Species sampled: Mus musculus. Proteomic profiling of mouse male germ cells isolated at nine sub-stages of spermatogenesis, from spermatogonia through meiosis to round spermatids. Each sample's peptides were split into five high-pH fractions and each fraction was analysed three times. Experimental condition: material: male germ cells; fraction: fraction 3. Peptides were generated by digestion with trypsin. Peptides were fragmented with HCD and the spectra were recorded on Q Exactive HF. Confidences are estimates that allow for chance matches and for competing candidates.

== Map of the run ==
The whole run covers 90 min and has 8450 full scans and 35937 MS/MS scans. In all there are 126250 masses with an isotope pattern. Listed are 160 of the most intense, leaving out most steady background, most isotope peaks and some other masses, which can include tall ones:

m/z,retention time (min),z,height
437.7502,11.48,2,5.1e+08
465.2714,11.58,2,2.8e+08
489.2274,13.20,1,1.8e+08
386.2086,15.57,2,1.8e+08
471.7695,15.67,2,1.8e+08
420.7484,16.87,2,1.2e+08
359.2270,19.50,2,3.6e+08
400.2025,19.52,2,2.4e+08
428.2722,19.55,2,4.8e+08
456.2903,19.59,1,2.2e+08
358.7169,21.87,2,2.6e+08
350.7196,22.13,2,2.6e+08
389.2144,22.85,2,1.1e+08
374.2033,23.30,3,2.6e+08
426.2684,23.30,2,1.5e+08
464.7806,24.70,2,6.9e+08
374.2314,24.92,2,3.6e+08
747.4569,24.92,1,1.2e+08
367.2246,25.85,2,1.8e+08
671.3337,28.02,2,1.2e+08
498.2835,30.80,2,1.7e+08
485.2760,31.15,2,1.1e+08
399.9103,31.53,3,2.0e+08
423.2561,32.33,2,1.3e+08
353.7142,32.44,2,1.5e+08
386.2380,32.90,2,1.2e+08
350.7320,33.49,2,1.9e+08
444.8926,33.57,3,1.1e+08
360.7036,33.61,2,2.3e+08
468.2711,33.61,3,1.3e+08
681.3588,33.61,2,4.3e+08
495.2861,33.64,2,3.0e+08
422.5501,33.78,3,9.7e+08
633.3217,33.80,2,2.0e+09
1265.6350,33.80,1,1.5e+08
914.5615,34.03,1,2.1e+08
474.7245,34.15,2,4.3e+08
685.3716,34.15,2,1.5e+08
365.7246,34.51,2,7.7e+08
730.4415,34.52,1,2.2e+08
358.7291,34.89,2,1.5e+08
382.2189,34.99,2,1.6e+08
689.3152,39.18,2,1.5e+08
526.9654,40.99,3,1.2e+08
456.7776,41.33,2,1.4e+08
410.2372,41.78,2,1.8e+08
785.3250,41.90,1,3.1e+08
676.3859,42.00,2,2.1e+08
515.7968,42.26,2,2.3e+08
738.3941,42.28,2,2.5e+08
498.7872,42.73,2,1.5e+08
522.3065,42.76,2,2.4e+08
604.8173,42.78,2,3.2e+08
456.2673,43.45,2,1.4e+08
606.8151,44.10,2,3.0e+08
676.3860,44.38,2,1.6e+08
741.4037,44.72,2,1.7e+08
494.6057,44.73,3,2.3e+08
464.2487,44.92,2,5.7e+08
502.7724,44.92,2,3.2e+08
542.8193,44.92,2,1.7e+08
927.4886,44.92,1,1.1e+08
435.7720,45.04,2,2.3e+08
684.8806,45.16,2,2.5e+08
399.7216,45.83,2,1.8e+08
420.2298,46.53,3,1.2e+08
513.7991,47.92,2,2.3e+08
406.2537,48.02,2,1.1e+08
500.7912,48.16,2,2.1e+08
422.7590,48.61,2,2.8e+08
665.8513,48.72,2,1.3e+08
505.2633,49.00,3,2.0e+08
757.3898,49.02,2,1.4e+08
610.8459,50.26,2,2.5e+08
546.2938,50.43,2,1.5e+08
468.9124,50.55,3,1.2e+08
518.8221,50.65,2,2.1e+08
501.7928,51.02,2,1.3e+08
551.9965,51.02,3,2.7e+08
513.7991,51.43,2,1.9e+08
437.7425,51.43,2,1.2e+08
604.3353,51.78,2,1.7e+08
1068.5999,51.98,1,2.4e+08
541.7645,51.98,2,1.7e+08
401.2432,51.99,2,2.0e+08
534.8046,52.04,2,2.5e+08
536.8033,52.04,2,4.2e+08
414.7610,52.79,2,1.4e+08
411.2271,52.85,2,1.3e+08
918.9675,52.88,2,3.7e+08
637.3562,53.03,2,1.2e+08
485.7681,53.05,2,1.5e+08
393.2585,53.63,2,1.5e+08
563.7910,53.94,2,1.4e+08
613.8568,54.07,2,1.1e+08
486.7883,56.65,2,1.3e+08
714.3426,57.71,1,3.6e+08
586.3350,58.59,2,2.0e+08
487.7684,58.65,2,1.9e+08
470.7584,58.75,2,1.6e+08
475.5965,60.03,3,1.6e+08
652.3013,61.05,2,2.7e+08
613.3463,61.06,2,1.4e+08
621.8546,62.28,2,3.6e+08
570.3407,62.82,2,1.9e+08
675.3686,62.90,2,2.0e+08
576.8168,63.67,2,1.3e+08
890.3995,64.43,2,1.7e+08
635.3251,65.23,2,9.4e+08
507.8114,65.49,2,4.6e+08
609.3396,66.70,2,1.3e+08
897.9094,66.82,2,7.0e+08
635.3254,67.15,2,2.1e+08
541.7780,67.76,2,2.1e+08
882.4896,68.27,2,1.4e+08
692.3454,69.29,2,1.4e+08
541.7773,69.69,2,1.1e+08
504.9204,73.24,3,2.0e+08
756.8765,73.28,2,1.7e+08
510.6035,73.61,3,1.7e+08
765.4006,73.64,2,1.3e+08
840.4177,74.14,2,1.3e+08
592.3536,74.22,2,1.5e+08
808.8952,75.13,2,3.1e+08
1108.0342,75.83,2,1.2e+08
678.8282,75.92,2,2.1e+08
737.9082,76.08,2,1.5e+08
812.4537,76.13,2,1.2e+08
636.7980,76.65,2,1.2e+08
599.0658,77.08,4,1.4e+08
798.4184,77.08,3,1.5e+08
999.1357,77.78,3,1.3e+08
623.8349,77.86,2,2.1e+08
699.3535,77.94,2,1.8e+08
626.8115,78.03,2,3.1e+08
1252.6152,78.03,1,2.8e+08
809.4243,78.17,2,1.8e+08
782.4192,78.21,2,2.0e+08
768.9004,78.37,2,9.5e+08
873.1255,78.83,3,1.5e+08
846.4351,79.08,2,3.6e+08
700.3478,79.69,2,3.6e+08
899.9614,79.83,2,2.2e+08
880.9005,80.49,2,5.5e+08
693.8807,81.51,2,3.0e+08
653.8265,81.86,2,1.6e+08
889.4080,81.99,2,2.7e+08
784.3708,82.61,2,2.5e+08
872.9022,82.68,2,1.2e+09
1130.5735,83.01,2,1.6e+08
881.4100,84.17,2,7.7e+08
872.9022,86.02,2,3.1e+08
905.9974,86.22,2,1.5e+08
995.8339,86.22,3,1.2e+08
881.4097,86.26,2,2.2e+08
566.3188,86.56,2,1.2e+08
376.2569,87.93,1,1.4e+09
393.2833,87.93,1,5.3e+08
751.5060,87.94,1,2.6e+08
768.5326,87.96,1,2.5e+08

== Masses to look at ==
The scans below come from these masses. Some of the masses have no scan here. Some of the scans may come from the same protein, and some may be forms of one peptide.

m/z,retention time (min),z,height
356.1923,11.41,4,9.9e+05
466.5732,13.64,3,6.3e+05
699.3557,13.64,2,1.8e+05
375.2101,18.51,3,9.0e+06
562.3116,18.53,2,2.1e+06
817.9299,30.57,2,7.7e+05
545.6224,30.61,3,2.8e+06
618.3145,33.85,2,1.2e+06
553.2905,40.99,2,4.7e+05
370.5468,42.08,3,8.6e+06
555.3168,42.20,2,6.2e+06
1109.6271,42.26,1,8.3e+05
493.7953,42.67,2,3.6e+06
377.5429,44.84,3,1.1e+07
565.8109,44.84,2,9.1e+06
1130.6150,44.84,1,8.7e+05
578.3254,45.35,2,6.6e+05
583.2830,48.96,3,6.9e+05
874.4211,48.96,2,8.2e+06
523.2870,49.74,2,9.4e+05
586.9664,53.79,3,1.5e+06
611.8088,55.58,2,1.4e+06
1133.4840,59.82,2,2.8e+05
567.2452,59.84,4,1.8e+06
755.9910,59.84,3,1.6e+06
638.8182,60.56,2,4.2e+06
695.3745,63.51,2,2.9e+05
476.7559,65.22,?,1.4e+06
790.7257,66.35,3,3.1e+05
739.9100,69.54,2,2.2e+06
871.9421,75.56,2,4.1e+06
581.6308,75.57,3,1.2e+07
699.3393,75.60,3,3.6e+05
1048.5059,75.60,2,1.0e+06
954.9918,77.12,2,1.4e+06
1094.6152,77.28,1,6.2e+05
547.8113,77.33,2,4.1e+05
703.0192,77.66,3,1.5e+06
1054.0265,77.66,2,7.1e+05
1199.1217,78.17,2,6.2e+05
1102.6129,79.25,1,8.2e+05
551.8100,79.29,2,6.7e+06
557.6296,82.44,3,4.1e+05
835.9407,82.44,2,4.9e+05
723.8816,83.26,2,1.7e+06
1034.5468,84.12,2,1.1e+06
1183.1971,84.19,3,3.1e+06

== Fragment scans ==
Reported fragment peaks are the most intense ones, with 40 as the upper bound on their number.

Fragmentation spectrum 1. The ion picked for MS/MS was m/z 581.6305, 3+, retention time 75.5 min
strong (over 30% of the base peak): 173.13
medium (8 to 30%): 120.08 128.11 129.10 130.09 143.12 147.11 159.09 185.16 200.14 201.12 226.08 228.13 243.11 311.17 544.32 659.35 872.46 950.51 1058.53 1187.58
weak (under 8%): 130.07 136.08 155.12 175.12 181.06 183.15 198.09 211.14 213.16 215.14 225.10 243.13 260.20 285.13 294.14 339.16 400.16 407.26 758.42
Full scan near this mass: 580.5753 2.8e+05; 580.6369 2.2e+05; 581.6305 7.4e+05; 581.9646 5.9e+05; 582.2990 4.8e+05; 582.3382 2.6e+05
Fragment assignments:
- 147.11: y1
- 260.20: y2
- 407.26: y3
- 544.32: y4
- 659.35: y5
- 758.42: y6
- 872.46: y7
- 1058.53: y8
- 1187.58: y9
- 201.12: b2
- 129.10: y1-18
- 130.09: y1-17
- 311.17: b3-18
- 173.13: a2
- 200.14: internal VQ-28
- 215.14: internal IE-28
- 228.13: internal VQ
- 243.11: internal QN
- 243.13: internal IE
- 285.13: internal HF
- 400.16: internal DHF
- 120.08: imm. F
- 159.09: imm. W
Possible sequences:
- TVQNIEWNVDHFLK - confident, 99%
From: X-linked lymphocyte-regulated 4C (Xlr4c, Q3TKR2)

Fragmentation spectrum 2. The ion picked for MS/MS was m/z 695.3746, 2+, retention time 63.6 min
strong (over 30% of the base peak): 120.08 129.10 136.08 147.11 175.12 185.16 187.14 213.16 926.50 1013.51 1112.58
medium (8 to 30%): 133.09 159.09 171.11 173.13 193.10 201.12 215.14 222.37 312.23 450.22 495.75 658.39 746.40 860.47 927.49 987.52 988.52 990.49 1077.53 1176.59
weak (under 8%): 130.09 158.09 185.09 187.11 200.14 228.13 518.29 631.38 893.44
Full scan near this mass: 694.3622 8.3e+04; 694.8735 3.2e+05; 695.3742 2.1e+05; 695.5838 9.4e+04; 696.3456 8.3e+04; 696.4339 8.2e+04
Fragment assignments:
- 175.12: y1
- 518.29: y4
- 631.38: y5
- 746.40: y6
- 893.44: y7
- 990.49: y8
- 495.75: y8^2
- 1077.53: y9
- 1176.59: y10
- 213.16: b2
- 312.23: b3
- 158.09: y1-17
- 185.16: a2
- 185.09: internal SP
- 187.11: internal VS
- 187.14: internal TI-28
- 215.14: internal TI
Possible sequences:
- VIVSPM(ox)DLETIR at M+1 - confident, 99%
From: Transcription initiation factor TFIID subunit 1 (Taf1, Q80UV9)

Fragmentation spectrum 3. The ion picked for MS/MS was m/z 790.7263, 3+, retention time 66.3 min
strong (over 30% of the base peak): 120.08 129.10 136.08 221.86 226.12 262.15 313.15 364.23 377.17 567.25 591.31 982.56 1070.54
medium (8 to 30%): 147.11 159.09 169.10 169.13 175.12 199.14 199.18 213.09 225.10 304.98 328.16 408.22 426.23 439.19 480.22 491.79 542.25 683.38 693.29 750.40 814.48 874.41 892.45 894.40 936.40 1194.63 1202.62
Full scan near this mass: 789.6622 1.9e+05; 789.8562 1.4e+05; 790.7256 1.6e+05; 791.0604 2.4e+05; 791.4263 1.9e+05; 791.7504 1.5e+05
Fragment assignments:
- 147.11: y1
- 814.48: y8
- 982.56: y10
- 491.79: y10^2
- 1194.63: y12
- 225.10: b2
- 439.19: b4
- 567.25: b5
- 129.10: y1-18
- 894.40: b8-18
- 226.12: internal PAG
- 328.16: internal NVN
- 480.22: internal HDVQ
- 120.08: imm. F
- 136.08: imm. Y
Possible sequences:
- SHDVQPFTYTPDPAGALNVNVK - probable, 90%
From: MKIAA0827 protein (Nfat5, Q80TR0)

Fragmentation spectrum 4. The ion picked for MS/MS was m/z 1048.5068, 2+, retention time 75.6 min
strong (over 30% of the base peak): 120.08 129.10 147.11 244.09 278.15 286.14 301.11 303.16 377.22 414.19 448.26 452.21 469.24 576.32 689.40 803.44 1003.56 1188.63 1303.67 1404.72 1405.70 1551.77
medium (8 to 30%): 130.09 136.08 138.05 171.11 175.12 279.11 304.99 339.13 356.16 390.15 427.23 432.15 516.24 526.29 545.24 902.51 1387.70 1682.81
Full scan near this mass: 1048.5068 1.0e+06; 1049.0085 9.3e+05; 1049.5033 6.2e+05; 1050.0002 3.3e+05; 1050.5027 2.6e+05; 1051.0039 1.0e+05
Fragment assignments:
- 147.11: y1
- 278.15: y2
- 377.22: y3
- 448.26: y4
- 576.32: y5
- 689.40: y6
- 803.44: y7
- 902.51: y8
- 1003.56: y9
- 1188.63: y11
- 1303.67: y12
- 1404.72: y13
- 1551.77: y14
- 1682.81: y15
- 171.11: b2
- 286.14: b3
- 414.19: b4
- 545.24: b5
- 129.10: y1-18
- 130.09: y1-17
- 1387.70: y13-17
- 244.09: internal DQ
- 279.11: internal MF
- 301.11: internal GDQ
- 427.23: internal NLQA
- 432.15: internal GDQM
- 120.08: imm. F
Possible sequences:
- LGDQMFTN(deam)GQTVNLQAVMK - confident, 99%
From: DNA-directed RNA polymerase I subunit RPA1 (Polr1a, O35134)

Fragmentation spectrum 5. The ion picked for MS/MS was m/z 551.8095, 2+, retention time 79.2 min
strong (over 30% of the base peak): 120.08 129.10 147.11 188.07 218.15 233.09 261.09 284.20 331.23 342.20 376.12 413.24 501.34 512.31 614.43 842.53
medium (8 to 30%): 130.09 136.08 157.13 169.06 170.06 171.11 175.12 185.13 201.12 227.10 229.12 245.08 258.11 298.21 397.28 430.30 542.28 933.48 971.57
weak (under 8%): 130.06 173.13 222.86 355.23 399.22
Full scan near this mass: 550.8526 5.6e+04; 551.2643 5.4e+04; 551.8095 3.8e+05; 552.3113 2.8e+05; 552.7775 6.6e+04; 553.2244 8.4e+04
Fragment assignments:
- 147.11: y1
- 218.15: y2
- 331.23: y3
- 430.30: y4
- 501.34: y5
- 614.43: y6
- 842.53: y8
- 971.57: y9
- 261.09: b2
- 376.12: b3
- 129.10: y1-18
- 130.09: y1-17
- 201.12: y2-17
- 233.09: a2
- 157.13: internal LA-28
- 171.11: internal AV
- 185.13: internal LA
- 229.12: internal DI
- 245.08: internal ED
- 284.20: internal LAV
- 298.21: internal ILA
- 342.20: internal DIL
- 355.23: internal AVLA
- 397.28: internal ILAV
- 413.24: internal DILA
Possible sequences:
- MEDILAVLAK - confident, 99%
From: ATP-dependent DNA helicase DDX31 (Ddx31, Q6NZQ2)

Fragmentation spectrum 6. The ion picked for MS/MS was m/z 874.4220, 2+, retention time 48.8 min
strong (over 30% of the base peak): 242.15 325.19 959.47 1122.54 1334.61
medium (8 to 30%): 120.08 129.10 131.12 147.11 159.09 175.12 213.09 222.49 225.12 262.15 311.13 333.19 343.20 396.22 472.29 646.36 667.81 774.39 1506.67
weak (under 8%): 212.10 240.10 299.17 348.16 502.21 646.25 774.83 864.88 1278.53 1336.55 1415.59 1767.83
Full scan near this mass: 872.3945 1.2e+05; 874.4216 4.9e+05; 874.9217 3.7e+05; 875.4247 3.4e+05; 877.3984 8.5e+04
Fragment assignments:
- 175.12: y1
- 262.15: y2
- 472.29: y4
- 774.39: y7
- 959.47: y9
- 1122.54: y10
- 1334.61: y12
- 667.81: y12^2
- 242.15: b2
- 343.20: b3
- 225.12: b2-17
- 325.19: b3-18
- 396.22: b4-18
- 212.10: internal NP
- 213.09: internal PD
Possible sequences:
- LQTAPDYGQGMNPISR - confident, 99%
From: a variant or close relative of Double-stranded RNA-binding protein Staufen homolog 1 (Stau1, Q9Z108)

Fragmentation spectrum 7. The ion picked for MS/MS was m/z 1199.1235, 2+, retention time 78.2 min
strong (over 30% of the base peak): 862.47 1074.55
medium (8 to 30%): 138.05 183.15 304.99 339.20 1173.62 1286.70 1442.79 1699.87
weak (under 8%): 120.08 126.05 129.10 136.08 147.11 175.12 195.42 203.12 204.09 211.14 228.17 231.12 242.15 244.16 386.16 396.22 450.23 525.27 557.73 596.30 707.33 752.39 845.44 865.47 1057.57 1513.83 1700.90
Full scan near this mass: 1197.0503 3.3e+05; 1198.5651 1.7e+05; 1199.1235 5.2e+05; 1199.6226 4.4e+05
Fragment assignments:
- 175.12: y1
- 862.47: y8
- 1074.55: y10
- 1173.62: y11
- 1286.70: y12
- 1442.79: y14
- 1513.83: y15
- 1699.87: y17
- 231.12: b2
- 845.44: y8-17
- 203.12: a2
- 183.15: internal PI-28
- 211.14: internal PI
- 242.15: internal IQ
- 339.20: internal PIQ
- 396.22: internal PIQG
- 596.30: internal PIQGEA
- 136.08: imm. Y
Possible sequences:
- MVEPIQGEAGVIVPDPGYLTGVR - probable, 90%
From: Ornithine aminotransferase, mitochondrial (Oat, P29758)

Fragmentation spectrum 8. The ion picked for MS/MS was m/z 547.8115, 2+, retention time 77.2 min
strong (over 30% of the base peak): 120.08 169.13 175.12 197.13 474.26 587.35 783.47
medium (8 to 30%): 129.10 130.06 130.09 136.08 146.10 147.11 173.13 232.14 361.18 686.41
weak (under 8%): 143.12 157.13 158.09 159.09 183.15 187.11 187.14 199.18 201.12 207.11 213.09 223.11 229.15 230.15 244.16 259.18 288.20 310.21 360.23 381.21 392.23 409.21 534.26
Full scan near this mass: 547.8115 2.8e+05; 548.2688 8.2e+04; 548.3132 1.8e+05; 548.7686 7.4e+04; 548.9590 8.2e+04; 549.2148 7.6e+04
Fragment assignments:
- 175.12: y1
- 232.14: y2
- 361.18: y3
- 474.26: y4
- 587.35: y5
- 686.41: y6
- 783.47: y7
- 392.23: y7^2
- 409.21: b4
- 158.09: y1-17
- 169.13: internal PV-28
- 173.13: internal SI-28
- 197.13: internal PV
- 201.12: internal SI
- 310.21: internal IPV
Possible sequences:
- (pyro)-QSIPVLLEGR - confident, 99%
From: ATP-dependent DNA helicase DDX31 (Ddx31, Q6NZQ2)

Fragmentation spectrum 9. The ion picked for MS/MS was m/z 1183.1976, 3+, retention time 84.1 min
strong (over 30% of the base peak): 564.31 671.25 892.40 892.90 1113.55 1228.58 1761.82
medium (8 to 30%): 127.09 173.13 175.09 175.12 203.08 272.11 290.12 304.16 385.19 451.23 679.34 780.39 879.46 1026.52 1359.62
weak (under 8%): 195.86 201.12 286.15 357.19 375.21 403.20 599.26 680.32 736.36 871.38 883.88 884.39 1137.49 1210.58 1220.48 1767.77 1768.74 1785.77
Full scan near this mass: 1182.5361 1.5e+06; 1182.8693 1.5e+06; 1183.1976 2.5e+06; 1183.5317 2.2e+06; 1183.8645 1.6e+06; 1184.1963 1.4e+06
Fragment assignments: none made
Possible sequences: none found

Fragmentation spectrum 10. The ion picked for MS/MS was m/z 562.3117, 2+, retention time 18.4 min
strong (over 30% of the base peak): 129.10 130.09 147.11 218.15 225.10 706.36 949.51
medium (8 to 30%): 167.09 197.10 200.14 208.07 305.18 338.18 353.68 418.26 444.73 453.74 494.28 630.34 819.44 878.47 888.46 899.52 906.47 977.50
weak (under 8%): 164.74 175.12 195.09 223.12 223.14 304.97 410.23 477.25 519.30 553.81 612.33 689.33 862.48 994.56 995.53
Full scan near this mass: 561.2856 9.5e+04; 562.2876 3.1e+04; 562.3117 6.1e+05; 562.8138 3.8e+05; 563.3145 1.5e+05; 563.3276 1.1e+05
Fragment assignments:
- 147.11: y1
- 218.15: y2
- 305.18: y3
- 418.26: y4
- 630.34: y6
- 899.52: y8
- 225.10: b2
- 338.18: b3
- 494.28: b4
- 706.36: b6
- 353.68: b6^2
- 819.44: b7
- 410.23: b7^2
- 906.47: b8
- 453.74: b8^2
- 977.50: b9
- 129.10: y1-18
- 130.09: y1-17
- 200.14: y2-18
- 612.33: y6-18
- 477.25: b4-17
- 689.33: b6-17
- 888.46: b8-18
- 444.73: b8-18^2
- 197.10: a2
- 878.47: a8
- 949.51: a9
Possible sequences:
- SHLRPDLSAK - confident, 99%
From: BEN domain containing 2 (Bend2, A0A140LIQ5)

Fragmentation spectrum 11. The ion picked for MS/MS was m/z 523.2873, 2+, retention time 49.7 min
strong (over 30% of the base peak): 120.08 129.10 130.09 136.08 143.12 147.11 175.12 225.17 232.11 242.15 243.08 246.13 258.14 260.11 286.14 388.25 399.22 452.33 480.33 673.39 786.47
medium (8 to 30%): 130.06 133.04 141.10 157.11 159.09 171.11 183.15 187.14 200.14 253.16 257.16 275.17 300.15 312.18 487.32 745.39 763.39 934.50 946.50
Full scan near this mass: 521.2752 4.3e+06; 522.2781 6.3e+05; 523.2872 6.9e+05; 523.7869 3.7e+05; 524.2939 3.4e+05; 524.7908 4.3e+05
Fragment assignments:
- 147.11: y1
- 275.17: y2
- 388.25: y3
- 487.32: y4
- 673.39: y6
- 786.47: y7
- 946.50: y8
- 260.11: b2
- 129.10: y1-18
- 130.09: y1-17
- 257.16: y2-18
- 258.14: y2-17
- 232.11: a2
- 286.14: internal GEV
- 300.15: internal LGE
- 399.22: internal LGEV
- 133.04: imm. C(cam)
Possible sequences:
- VC(cam)LGEVLQK - confident, 99%
From: DNA-directed RNA polymerase I subunit RPA1 (Polr1a, O35134)

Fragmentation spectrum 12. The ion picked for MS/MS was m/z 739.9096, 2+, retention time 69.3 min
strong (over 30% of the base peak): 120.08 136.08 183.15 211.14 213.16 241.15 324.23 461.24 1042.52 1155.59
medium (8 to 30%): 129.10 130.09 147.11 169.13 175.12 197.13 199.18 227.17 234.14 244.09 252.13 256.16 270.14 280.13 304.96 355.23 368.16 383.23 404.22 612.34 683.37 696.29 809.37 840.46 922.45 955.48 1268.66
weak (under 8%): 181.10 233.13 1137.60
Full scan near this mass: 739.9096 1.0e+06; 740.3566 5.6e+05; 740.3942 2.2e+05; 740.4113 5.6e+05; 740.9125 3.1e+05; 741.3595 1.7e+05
Fragment assignments: none made
Possible sequences: unassigned

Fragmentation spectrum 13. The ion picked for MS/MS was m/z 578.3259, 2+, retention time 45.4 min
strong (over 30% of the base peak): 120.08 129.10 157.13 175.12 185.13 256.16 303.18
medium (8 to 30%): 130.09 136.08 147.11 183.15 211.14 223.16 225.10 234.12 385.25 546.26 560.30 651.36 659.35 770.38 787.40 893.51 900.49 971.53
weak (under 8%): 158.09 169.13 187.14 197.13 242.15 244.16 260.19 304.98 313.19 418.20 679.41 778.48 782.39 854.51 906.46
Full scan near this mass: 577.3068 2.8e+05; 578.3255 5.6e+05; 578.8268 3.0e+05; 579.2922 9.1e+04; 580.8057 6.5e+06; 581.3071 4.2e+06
Fragment assignments:
- 175.12: y1
- 303.18: y2
- 418.20: y3
- 546.26: y4
- 659.35: y5
- 787.40: y6
- 900.49: y7
- 971.53: y8
- 185.13: b2
- 256.16: b3
- 158.09: y1-17
- 770.38: y6-17
- 157.13: a2
- 242.15: internal LQ
- 313.19: internal ALQ
Possible sequences:
- ALALQLQN(deam)QR - confident, 99%
From: Sentrin-specific protease 1 (Senp1, P59110)

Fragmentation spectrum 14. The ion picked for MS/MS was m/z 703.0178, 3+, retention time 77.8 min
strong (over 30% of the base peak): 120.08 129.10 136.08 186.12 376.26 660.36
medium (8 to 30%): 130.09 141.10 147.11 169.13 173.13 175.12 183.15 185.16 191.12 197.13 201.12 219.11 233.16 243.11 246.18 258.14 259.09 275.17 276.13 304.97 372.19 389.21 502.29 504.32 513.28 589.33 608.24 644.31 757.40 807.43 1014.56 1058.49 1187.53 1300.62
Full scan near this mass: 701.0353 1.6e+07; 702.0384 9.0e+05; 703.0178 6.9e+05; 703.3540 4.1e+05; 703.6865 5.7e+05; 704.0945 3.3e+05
Fragment assignments:
- 147.11: y1
- 275.17: y2
- 389.21: y3
- 502.29: y4
- 589.33: y5
- 660.36: y6
- 807.43: y7
- 513.28: b4
- 644.31: b5
- 757.40: b6
- 1058.49: b9
- 1187.53: b10
- 1300.62: b11
- 129.10: y1-18
- 130.09: y1-17
- 258.14: y2-17
- 372.19: y3-17
- 173.13: internal SI-28
- 191.12: internal FA-28
- 201.12: internal SI
- 219.11: internal FA
- 243.11: internal NQ
- 120.08: imm. F
- 136.08: imm. Y
Possible sequences:
- YVLHMIEDGEIFASINQK - confident, 99%
From: COP9 signalosome complex subunit 3 (Cops3, O88543)

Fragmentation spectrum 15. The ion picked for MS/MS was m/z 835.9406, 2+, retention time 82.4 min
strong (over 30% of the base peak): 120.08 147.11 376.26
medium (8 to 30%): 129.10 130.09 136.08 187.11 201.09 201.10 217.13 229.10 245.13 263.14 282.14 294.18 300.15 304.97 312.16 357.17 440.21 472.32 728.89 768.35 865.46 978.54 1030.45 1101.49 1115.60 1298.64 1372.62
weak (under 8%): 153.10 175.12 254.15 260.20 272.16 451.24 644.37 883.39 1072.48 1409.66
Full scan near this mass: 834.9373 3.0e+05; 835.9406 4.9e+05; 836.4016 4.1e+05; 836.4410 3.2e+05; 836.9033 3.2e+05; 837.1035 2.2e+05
Fragment assignments:
- 147.11: y1
- 294.18: y2
- 865.46: y7
- 978.54: y8
- 1115.60: y9
- 728.89: y12^2
- 312.16: b3
- 129.10: y1-18
- 130.09: y1-17
- 187.11: a2
- 120.08: imm. F
Possible sequences:
- DVPMLHLDEITLFK - confident, 99%
From: F-box and leucine-rich repeat protein 18 (Fbxl18, E9PYR1)

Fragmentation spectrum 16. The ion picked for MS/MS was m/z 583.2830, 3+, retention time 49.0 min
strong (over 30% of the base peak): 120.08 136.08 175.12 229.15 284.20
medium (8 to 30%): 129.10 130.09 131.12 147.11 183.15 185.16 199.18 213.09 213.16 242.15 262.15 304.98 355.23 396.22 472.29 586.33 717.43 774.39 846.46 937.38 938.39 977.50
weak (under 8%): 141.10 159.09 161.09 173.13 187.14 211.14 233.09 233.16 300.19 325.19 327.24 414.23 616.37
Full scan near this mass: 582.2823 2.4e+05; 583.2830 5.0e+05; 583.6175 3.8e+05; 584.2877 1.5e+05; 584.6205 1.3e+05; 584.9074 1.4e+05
The same neutral mass as scan 6, in a different charge state and at about the same time. Recurring here: scan 6's b2, y1, y2, y4 and y7.
Fragment assignments:
- 175.12: y1
- 262.15: y2
- 472.29: y4
- 586.33: y5
- 774.39: y7
- 242.15: b2
- 414.23: b4
- 325.19: b3-18
- 396.22: b4-18
- 136.08: imm. Y
Possible sequences:
- LQTAPDYGQGMNPISR - probable, 90%
From: a variant or close relative of Double-stranded RNA-binding protein Staufen homolog 1 (Stau1, Q9Z108)

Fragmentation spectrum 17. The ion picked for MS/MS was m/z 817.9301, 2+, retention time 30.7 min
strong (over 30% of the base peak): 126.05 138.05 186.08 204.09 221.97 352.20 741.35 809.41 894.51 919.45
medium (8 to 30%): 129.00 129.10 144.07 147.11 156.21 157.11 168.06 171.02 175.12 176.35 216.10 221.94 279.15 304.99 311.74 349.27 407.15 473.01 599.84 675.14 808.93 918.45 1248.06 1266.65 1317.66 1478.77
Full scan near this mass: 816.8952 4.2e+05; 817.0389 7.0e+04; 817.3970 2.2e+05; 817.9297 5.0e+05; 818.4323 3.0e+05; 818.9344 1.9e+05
Fragment assignments:
- 175.12: y1
- 894.51: y8
- 1478.77: y14
- 741.35: b7
- 1266.65: b12
- 157.11: y1-18
- 352.20: y3-17
- 808.93: precursor-18^2
- 809.41: precursor-17^2
Possible sequences:
- RPSTSPDVLQGQPPR - probable, 90%
From: Ubiquitin-conjugating enzyme E2 J1 (Ube2j1, Q9JJZ4)

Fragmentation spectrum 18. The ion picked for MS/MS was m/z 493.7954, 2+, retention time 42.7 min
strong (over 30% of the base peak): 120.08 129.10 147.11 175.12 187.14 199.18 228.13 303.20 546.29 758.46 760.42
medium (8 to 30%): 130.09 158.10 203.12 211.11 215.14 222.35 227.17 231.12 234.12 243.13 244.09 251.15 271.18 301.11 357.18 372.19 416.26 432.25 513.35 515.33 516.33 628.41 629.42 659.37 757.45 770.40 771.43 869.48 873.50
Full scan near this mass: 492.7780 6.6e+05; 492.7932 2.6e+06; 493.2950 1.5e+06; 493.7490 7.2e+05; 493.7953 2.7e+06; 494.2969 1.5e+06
Fragment assignments:
- 147.11: y1
- 303.20: y3
- 432.25: y4
- 546.29: y5
- 659.37: y6
- 760.42: y7
- 873.50: y8
- 227.17: b2
- 129.10: y1-18
- 130.09: y1-17
- 199.18: a2
- 301.11: internal NEG
- 357.18: internal LNE
Possible sequences:
- ILTLNEGVK - confident, 99%
From: Serine/threonine-protein phosphatase 2A activator (Ptpa, P58389)

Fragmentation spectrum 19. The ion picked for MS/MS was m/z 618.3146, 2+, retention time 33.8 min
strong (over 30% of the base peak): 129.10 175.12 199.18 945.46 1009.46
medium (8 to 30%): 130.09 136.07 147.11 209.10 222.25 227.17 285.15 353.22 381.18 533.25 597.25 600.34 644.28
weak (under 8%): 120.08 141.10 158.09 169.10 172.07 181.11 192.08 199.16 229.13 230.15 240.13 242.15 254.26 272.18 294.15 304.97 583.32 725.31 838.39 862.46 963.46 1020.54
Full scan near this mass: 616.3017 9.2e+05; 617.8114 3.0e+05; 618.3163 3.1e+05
Fragment assignments:
- 147.11: y1
- 294.15: y2
- 381.18: y3
- 597.25: y5
- 725.31: y6
- 838.39: y7
- 1009.46: y9
- 227.17: b2
- 129.10: y1-18
- 130.09: y1-17
- 230.15: y2-64
- 533.25: y5-64
- 945.46: y9-64
- 199.18: a2
- 285.15: internal LGN
Possible sequences:
- LLGNLQSESM(ox)K - confident, 99%
From: WD repeat-containing protein 35 (Wdr35, Q8BND3)

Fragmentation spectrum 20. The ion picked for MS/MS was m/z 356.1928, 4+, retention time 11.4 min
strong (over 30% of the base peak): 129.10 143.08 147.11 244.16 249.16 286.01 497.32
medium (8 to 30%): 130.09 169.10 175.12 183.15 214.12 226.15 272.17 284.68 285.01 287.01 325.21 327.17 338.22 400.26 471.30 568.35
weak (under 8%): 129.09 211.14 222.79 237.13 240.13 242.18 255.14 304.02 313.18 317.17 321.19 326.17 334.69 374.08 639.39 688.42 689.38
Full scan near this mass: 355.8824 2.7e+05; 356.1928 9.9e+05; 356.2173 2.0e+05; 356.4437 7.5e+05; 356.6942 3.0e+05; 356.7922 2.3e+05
Fragment assignments:
- 175.12: y1
- 471.30: y4
- 568.35: y5
- 284.68: y5^2
- 639.39: y6
Possible sequences:
- KHQVSSDAPPAKR at M+1 - unlikely, 35%
- KHQ(deam)VSSDAPPAKR - unlikely, 30%
- RGVC(cam)KVDLYSPK - unlikely, 10%
- something else - unlikely, 25%
From: ATP-dependent DNA helicase DDX31 (Ddx31, Q6NZQ2), if the peptide is right

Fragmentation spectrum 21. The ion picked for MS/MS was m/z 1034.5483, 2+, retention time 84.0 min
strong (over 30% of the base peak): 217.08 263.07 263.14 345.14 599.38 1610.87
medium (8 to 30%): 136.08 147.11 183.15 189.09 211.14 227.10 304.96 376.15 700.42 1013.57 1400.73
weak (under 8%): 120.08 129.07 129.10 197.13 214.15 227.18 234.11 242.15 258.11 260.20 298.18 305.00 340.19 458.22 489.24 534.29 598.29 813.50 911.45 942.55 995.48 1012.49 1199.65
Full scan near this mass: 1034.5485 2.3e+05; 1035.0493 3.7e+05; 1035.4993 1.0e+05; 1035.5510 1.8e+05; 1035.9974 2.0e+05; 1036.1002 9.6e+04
Fragment assignments:
- 147.11: y1
- 260.20: y2
- 599.38: y5
- 700.42: y6
- 813.50: y7
- 942.55: y8
- 1400.73: y12
- 1610.87: y14
- 217.08: b2
- 345.14: b3
- 458.22: b4
- 129.10: y1-18
- 189.09: a2
- 183.15: internal IP-28
- 211.14: internal IP
- 214.15: internal QI-28
- 227.10: internal PE
- 227.18: internal LL
- 242.15: internal QI
- 258.11: internal EQ
- 298.18: internal PLS
- 340.19: internal PEL
- 598.29: internal PLSNW
Possible sequences:
- SEQIPLSNWAELTPELLK - confident, 99%
From: Ropporin-1 (Ropn1, Q9ESG2)

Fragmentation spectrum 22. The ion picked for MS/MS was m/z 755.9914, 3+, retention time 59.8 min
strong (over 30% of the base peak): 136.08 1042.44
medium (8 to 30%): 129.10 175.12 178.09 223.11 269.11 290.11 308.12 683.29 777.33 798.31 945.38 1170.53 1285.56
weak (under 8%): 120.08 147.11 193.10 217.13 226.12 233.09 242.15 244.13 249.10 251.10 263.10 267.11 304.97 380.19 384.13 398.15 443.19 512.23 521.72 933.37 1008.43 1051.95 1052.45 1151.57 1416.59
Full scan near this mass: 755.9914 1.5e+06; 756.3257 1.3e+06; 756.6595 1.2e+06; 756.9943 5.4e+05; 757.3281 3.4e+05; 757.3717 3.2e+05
Fragment assignments:
- 175.12: y1
- 683.29: y5
- 798.31: y6
- 945.38: y7
- 1042.44: y8
- 521.72: y8^2
- 1170.53: y9
- 1285.56: y10
- 1416.59: y11
- 777.33: y12^2
- 1008.43: y16^2
- 1051.95: y17^2
- 251.10: b2
- 308.12: b3
- 233.09: b2-18
- 290.11: b3-18
- 223.11: a2
- 244.13: internal DK
- 249.10: internal EH-18
- 263.10: internal FD
- 267.11: internal EH
- 269.11: internal HM
- 380.19: internal LEH
- 384.13: internal HMD
- 398.15: internal EHM
- 512.23: internal HMDK
- 120.08: imm. F
- 136.08: imm. Y
- 1052.45: y17^2 isotope
Possible sequences:
- YSGYLEHMDKPFDSNC(cam)FR - confident, 99%
From: Inactive peptidyl-prolyl cis-trans isomerase FKBP6 (Fkbp6, Q91XW8)

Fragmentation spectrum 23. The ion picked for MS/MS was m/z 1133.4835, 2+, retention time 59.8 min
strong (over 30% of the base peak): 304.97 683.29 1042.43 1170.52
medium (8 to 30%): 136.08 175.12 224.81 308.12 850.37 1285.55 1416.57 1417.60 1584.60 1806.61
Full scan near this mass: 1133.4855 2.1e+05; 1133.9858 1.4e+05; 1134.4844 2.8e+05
The same neutral mass as scan 22, in a different charge state and at about the same time. Shared peaks include that scan's b3, y1, y5, y8, y9 and y10.
Fragment assignments:
- 175.12: y1
- 683.29: y5
- 1042.43: y8
- 1170.52: y9
- 1285.55: y10
- 308.12: b3
- 850.37: b7
- 136.08: imm. Y
Possible sequences:
- YSGYLEHMDKPFDSNC(cam)FR - probable, 90%
From: Inactive peptidyl-prolyl cis-trans isomerase FKBP6 (Fkbp6, Q91XW8)

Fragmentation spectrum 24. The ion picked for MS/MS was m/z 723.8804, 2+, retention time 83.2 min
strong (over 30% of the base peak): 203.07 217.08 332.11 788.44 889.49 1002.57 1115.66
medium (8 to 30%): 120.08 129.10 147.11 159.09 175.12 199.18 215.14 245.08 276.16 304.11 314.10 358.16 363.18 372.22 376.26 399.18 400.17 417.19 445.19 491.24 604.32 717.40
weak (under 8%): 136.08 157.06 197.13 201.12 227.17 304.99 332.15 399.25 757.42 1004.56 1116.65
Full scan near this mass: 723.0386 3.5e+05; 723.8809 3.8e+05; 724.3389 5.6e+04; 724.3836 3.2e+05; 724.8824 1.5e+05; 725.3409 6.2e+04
Fragment assignments:
- 175.12: y1
- 363.18: y3
- 491.24: y4
- 604.32: y5
- 717.40: y6
- 788.44: y7
- 889.49: y8
- 1002.57: y9
- 1115.66: y10
- 203.07: b2
- 332.11: b3
- 445.19: b4
- 314.10: b3-18
- 304.11: a3
- 417.19: a4
- 197.13: internal LT-18
- 199.18: internal IL-28
- 215.14: internal LT
- 217.08: internal N(deam)E-28
- 227.17: internal IL
- 245.08: internal N(deam)E
- 358.16: internal N(deam)EI
Possible sequences:
- SN(deam)EILTAIIQGMR - confident, 98%
From: Importin subunit beta-1 (Kpnb1, P70168)

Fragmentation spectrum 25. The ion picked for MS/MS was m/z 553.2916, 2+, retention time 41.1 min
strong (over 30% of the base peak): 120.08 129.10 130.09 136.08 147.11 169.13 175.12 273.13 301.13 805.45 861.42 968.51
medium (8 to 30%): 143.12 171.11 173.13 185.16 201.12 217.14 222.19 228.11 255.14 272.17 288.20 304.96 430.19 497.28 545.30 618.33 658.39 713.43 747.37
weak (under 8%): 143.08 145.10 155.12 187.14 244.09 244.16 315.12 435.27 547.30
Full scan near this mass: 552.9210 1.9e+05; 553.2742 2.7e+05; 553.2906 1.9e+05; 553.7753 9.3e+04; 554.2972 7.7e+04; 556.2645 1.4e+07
Fragment assignments:
- 175.12: y1
- 545.30: y5
- 658.39: y6
- 805.45: y7
- 968.51: y8
- 301.13: b2
- 430.19: b3-18
- 273.13: a2
- 120.08: imm. F
- 136.08: imm. Y
Possible sequences:
- HYFIAAVER - confident, 99%
From: Coagulation factor VIII (F8, Q06194)

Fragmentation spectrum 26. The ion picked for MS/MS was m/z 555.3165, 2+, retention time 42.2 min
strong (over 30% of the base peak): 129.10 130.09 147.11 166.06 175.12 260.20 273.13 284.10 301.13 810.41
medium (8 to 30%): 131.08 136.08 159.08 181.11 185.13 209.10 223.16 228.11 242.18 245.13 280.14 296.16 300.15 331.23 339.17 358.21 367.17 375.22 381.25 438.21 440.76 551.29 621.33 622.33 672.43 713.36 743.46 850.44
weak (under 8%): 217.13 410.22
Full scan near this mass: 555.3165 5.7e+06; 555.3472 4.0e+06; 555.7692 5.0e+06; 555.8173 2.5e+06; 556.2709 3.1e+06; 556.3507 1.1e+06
Fragment assignments:
- 147.11: y1
- 260.20: y2
- 375.22: y3
- 672.43: y6
- 743.46: y7
- 440.76: y8^2
- 159.08: b2
- 367.17: b4
- 438.21: b5
- 551.29: b6
- 622.33: b7
- 850.44: b9
- 129.10: y1-18
- 130.09: y1-17
- 242.18: y2-18
- 131.08: a2
- 339.17: a4
- 280.14: internal AAH
- 300.15: internal ALD
Possible sequences:
- SAAHALALDLK - confident, 99%
From: Testis expressed 13B (Tex13b, Q99MW5)

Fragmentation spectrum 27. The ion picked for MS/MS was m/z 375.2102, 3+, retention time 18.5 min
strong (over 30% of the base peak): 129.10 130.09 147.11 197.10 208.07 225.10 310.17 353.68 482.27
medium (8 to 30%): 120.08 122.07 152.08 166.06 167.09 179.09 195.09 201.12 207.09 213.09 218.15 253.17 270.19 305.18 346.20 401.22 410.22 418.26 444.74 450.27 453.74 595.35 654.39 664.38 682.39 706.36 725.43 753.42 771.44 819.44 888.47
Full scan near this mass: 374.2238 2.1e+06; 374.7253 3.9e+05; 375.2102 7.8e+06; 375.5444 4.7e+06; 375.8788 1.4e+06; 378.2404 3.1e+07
The same neutral mass as scan 10, in a different charge state and at about the same time. Recurring here: that scan's b6^2, b7, b7^2, b8^2, y1, y2, y3 and y4.
Fragment assignments:
- 147.11: y1
- 218.15: y2
- 305.18: y3
- 418.26: y4
- 450.27: y8^2
- 346.20: y9^3
- 225.10: b2
- 706.36: b6
- 353.68: b6^2
- 819.44: b7
- 410.22: b7^2
- 453.74: b8^2
- 129.10: y1-18
- 130.09: y1-17
- 201.12: y2-17
- 207.09: b2-18
- 401.22: b7-18^2
- 888.47: b8-18
- 444.74: b8-18^2
- 197.10: a2
- 213.09: internal PD
- 270.19: internal LR
- 482.27: internal LRPD
Possible sequences:
- SHLRPDLSAK - confident, 99%
From: BEN domain containing 2 (Bend2, A0A140LIQ5)

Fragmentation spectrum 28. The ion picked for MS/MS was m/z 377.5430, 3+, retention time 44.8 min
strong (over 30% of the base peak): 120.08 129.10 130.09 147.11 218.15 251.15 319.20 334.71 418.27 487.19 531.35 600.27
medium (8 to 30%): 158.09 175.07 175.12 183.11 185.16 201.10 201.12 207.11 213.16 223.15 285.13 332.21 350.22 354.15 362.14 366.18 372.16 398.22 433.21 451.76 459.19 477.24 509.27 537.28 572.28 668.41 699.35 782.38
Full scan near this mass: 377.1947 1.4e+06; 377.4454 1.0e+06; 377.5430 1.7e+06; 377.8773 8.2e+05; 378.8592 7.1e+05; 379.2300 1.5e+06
Fragment assignments:
- 147.11: y1
- 218.15: y2
- 319.20: y3
- 418.27: y4
- 531.35: y5
- 668.41: y6
- 334.71: y6^2
- 451.76: y8^2
- 509.27: y9^2
- 600.27: b5
- 129.10: y1-18
- 130.09: y1-17
- 201.12: a2
- 572.28: a5
- 185.16: internal LV-28
- 213.16: internal LV
- 223.15: internal HL-28
- 251.15: internal HL
- 285.13: internal FH
- 350.22: internal HLV
- 354.15: internal SFH-18
- 372.16: internal SFH
- 398.22: internal FHL
- 487.19: internal DSFH
- 120.08: imm. F
Possible sequences:
- LDSFHLVTAK - confident, 99%
From: BEN domain containing 2 (Bend2, A0A140LIQ5)

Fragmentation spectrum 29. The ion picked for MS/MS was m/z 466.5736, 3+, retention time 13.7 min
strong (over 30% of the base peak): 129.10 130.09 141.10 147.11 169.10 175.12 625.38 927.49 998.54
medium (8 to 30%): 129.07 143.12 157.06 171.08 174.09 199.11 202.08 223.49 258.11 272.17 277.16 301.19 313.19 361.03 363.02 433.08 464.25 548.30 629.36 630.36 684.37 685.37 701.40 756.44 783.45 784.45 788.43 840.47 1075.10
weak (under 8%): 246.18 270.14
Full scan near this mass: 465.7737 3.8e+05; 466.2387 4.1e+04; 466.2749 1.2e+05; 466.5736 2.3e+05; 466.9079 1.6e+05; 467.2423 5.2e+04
Fragment assignments:
- 175.12: y1
- 272.17: y2
- 625.38: y5
- 313.19: y5^2
- 783.45: y7
- 840.47: y8
- 927.49: y9
- 464.25: y9^2
- 998.54: y10
- 548.30: y11^2
- 202.08: b2
- 174.09: a2
- 270.14: internal TPA
Possible sequences:
- NSTPASGSAPQKPR - confident, 99%
From: Sentrin-specific protease 1 (Senp1, P59110)

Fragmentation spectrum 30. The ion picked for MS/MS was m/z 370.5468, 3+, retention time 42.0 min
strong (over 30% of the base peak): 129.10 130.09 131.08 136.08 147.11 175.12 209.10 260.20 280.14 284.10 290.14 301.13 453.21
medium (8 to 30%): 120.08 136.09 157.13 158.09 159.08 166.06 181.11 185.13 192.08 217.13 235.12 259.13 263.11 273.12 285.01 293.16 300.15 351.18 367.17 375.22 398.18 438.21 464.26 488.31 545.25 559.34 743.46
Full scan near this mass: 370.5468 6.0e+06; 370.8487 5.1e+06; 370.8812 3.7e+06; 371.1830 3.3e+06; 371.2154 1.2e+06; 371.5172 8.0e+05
Same neutral mass as scan 26, in a different charge state and at about the same time. The peaks in common include scan 26's b2, b4, b5, y1, y2, y3 and y7.
Fragment assignments:
- 147.11: y1
- 260.20: y2
- 375.22: y3
- 488.31: y4
- 559.34: y5
- 743.46: y7
- 159.08: b2
- 367.17: b4
- 438.21: b5
- 129.10: y1-18
- 130.09: y1-17
- 131.08: a2
- 280.14: internal AAH
- 300.15: internal ALD
- 351.18: internal AAHA
Possible sequences:
- SAAHALALDLK - confident, 99%
From: Testis expressed 13B (Tex13b, Q99MW5)

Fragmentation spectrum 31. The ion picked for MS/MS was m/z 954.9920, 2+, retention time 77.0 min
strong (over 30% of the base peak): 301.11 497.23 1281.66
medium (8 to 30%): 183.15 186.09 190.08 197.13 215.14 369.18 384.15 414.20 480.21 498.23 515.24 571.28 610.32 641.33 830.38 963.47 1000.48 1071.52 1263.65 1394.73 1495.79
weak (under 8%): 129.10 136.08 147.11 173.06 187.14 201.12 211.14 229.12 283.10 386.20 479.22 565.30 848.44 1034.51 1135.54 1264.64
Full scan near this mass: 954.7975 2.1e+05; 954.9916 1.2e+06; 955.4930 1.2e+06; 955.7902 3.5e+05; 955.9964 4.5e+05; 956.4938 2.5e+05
Fragment assignments:
- 147.11: y1
- 571.28: y5
- 830.38: y7
- 1000.48: y9
- 1071.52: y10
- 1281.66: y12
- 641.33: y12^2
- 1394.73: y13
- 1495.79: y14
- 173.06: b2
- 301.11: b3
- 414.20: b4
- 515.24: b5
- 129.10: y1-18
- 1263.65: y12-18
- 1264.64: y12-17
- 283.10: b3-18
- 497.23: b5-18
- 610.32: b6-18
- 386.20: a4
- 183.15: internal LP-28
- 186.09: internal GQ
- 187.14: internal LT-28
- 197.13: internal LT-18
- 211.14: internal LP
- 215.14: internal LT
Possible sequences:
- DGQLTLPLAGIMQHDATK - confident, 99%
From: Transcription initiation factor TFIID subunit 1 (Taf1, Q80UV9)

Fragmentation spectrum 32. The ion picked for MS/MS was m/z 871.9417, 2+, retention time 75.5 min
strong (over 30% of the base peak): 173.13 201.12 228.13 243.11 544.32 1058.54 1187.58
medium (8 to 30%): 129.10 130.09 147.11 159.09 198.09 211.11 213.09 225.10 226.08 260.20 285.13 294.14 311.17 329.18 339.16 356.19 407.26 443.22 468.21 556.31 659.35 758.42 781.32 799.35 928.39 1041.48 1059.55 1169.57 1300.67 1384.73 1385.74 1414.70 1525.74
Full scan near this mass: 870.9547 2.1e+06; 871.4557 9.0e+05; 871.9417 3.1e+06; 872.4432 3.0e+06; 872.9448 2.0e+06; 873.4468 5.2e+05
The same neutral mass as scan 1, at another charge and at about the same time. Recurring here: that scan's y1, y2, y3, y4, y5, y6, y8 and y9.
Fragment assignments:
- 147.11: y1
- 260.20: y2
- 407.26: y3
- 544.32: y4
- 659.35: y5
- 758.42: y6
- 1058.54: y8
- 1187.58: y9
- 1300.67: y10
- 1414.70: y11
- 201.12: b2
- 329.18: b3
- 443.22: b4
- 556.31: b5
- 129.10: y1-18
- 130.09: y1-17
- 1169.57: y9-18
- 1525.74: y12-17
- 311.17: b3-18
- 173.13: a2
- 228.13: internal VQ
- 243.11: internal QN
- 285.13: internal HF
- 356.19: internal QNI
- 159.09: imm. W
Possible sequences:
- TVQNIEWNVDHFLK - confident, 99%
From: X-linked lymphocyte-regulated 4C (Xlr4c, Q3TKR2)

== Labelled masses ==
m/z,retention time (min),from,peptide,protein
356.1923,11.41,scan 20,KHQVSSDAPPAKR at M+1 (only a guess),"Ddx31, if the peptide is right"
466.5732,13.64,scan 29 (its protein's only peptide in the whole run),NSTPASGSAPQKPR,Senp1 (rests on one peptide)
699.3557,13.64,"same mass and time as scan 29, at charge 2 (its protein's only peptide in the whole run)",NSTPASGSAPQKPR,Senp1 (rests on one peptide)
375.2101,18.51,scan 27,SHLRPDLSAK,Bend2
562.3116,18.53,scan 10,SHLRPDLSAK,Bend2
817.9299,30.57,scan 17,RPSTSPDVLQGQPPR,Ube2j1
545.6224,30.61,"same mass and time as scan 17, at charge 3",RPSTSPDVLQGQPPR,Ube2j1
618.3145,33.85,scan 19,LLGNLQSESM(ox)K,Wdr35
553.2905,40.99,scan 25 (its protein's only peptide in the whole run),HYFIAAVER,F8 (rests on one peptide)
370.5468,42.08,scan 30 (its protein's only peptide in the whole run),SAAHALALDLK,Tex13b (rests on one peptide)
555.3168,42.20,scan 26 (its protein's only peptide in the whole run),SAAHALALDLK,Tex13b (rests on one peptide)
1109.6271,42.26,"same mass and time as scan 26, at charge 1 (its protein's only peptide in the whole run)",SAAHALALDLK,Tex13b (rests on one peptide)
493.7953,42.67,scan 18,ILTLNEGVK,Ptpa
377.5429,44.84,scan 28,LDSFHLVTAK,Bend2
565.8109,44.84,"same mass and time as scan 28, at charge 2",LDSFHLVTAK,Bend2
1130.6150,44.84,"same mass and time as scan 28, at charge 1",LDSFHLVTAK,Bend2
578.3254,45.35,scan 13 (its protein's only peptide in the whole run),ALALQLQN(deam)QR,Senp1 (rests on one peptide)
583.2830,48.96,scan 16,LQTAPDYGQGMNPISR,a variant or close relative of Stau1
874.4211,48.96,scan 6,LQTAPDYGQGMNPISR,a variant or close relative of Stau1
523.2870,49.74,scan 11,VC(cam)LGEVLQK,Polr1a
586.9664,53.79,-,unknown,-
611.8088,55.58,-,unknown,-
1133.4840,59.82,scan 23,YSGYLEHMDKPFDSNC(cam)FR,Fkbp6
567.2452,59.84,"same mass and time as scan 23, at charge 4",YSGYLEHMDKPFDSNC(cam)FR,Fkbp6
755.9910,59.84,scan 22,YSGYLEHMDKPFDSNC(cam)FR,Fkbp6
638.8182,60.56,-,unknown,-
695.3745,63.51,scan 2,VIVSPM(ox)DLETIR at M+1,Taf1
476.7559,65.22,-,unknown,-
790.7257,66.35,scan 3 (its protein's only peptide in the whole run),SHDVQPFTYTPDPAGALNVNVK,Nfat5 (rests on one peptide)
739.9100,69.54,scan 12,unknown,-
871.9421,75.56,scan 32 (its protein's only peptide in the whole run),TVQNIEWNVDHFLK,Xlr4c (rests on one peptide)
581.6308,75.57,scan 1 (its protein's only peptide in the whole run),TVQNIEWNVDHFLK,Xlr4c (rests on one peptide)
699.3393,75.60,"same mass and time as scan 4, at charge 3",LGDQMFTN(deam)GQTVNLQAVMK,Polr1a
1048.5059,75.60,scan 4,LGDQMFTN(deam)GQTVNLQAVMK,Polr1a
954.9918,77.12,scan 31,DGQLTLPLAGIMQHDATK,Taf1
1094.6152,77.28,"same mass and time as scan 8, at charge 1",(pyro)-QSIPVLLEGR,Ddx31
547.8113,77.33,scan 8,(pyro)-QSIPVLLEGR,Ddx31
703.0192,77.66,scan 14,YVLHMIEDGEIFASINQK,Cops3
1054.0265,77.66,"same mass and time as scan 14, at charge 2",YVLHMIEDGEIFASINQK,Cops3
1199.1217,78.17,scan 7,MVEPIQGEAGVIVPDPGYLTGVR,Oat
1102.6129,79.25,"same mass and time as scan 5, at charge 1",MEDILAVLAK,Ddx31
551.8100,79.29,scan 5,MEDILAVLAK,Ddx31
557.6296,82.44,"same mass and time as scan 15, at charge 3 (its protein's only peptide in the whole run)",DVPMLHLDEITLFK,Fbxl18 (rests on one peptide)
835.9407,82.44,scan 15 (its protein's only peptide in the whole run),DVPMLHLDEITLFK,Fbxl18 (rests on one peptide)
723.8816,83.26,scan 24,SN(deam)EILTAIIQGMR,Kpnb1
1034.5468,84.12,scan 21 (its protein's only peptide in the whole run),SEQIPLSNWAELTPELLK,Ropn1 (rests on one peptide)
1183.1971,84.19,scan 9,unknown,-

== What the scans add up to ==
- Scans 2 and 31: 2 peptides of Transcription initiation factor TFIID subunit 1 (Taf1, Q80UV9). These scans cover residues 225-242 and 1564-1575 of its 1891 residues.
- Scans 4 and 11: 2 peptides of DNA-directed RNA polymerase I subunit RPA1 (Polr1a, O35134). These scans cover residues 322-340 and 1295-1303 of its 1717 residues.
- Scans 5 and 8: 2 peptides of ATP-dependent DNA helicase DDX31 (Ddx31, Q6NZQ2). These scans cover residues 133-142 and 519-528 of its 687 residues. Scan 20 may belong here too.
- Scans 10, 27 and 28: 2 peptides of BEN domain containing 2 (Bend2, A0A140LIQ5). These scans cover residues 459-468 and 640-649 of its 728 residues.
- Scans 13 and 29: 2 peptides of Sentrin-specific protease 1 (Senp1, P59110). These scans cover residues 100-113 and 361-370 of its 640 residues.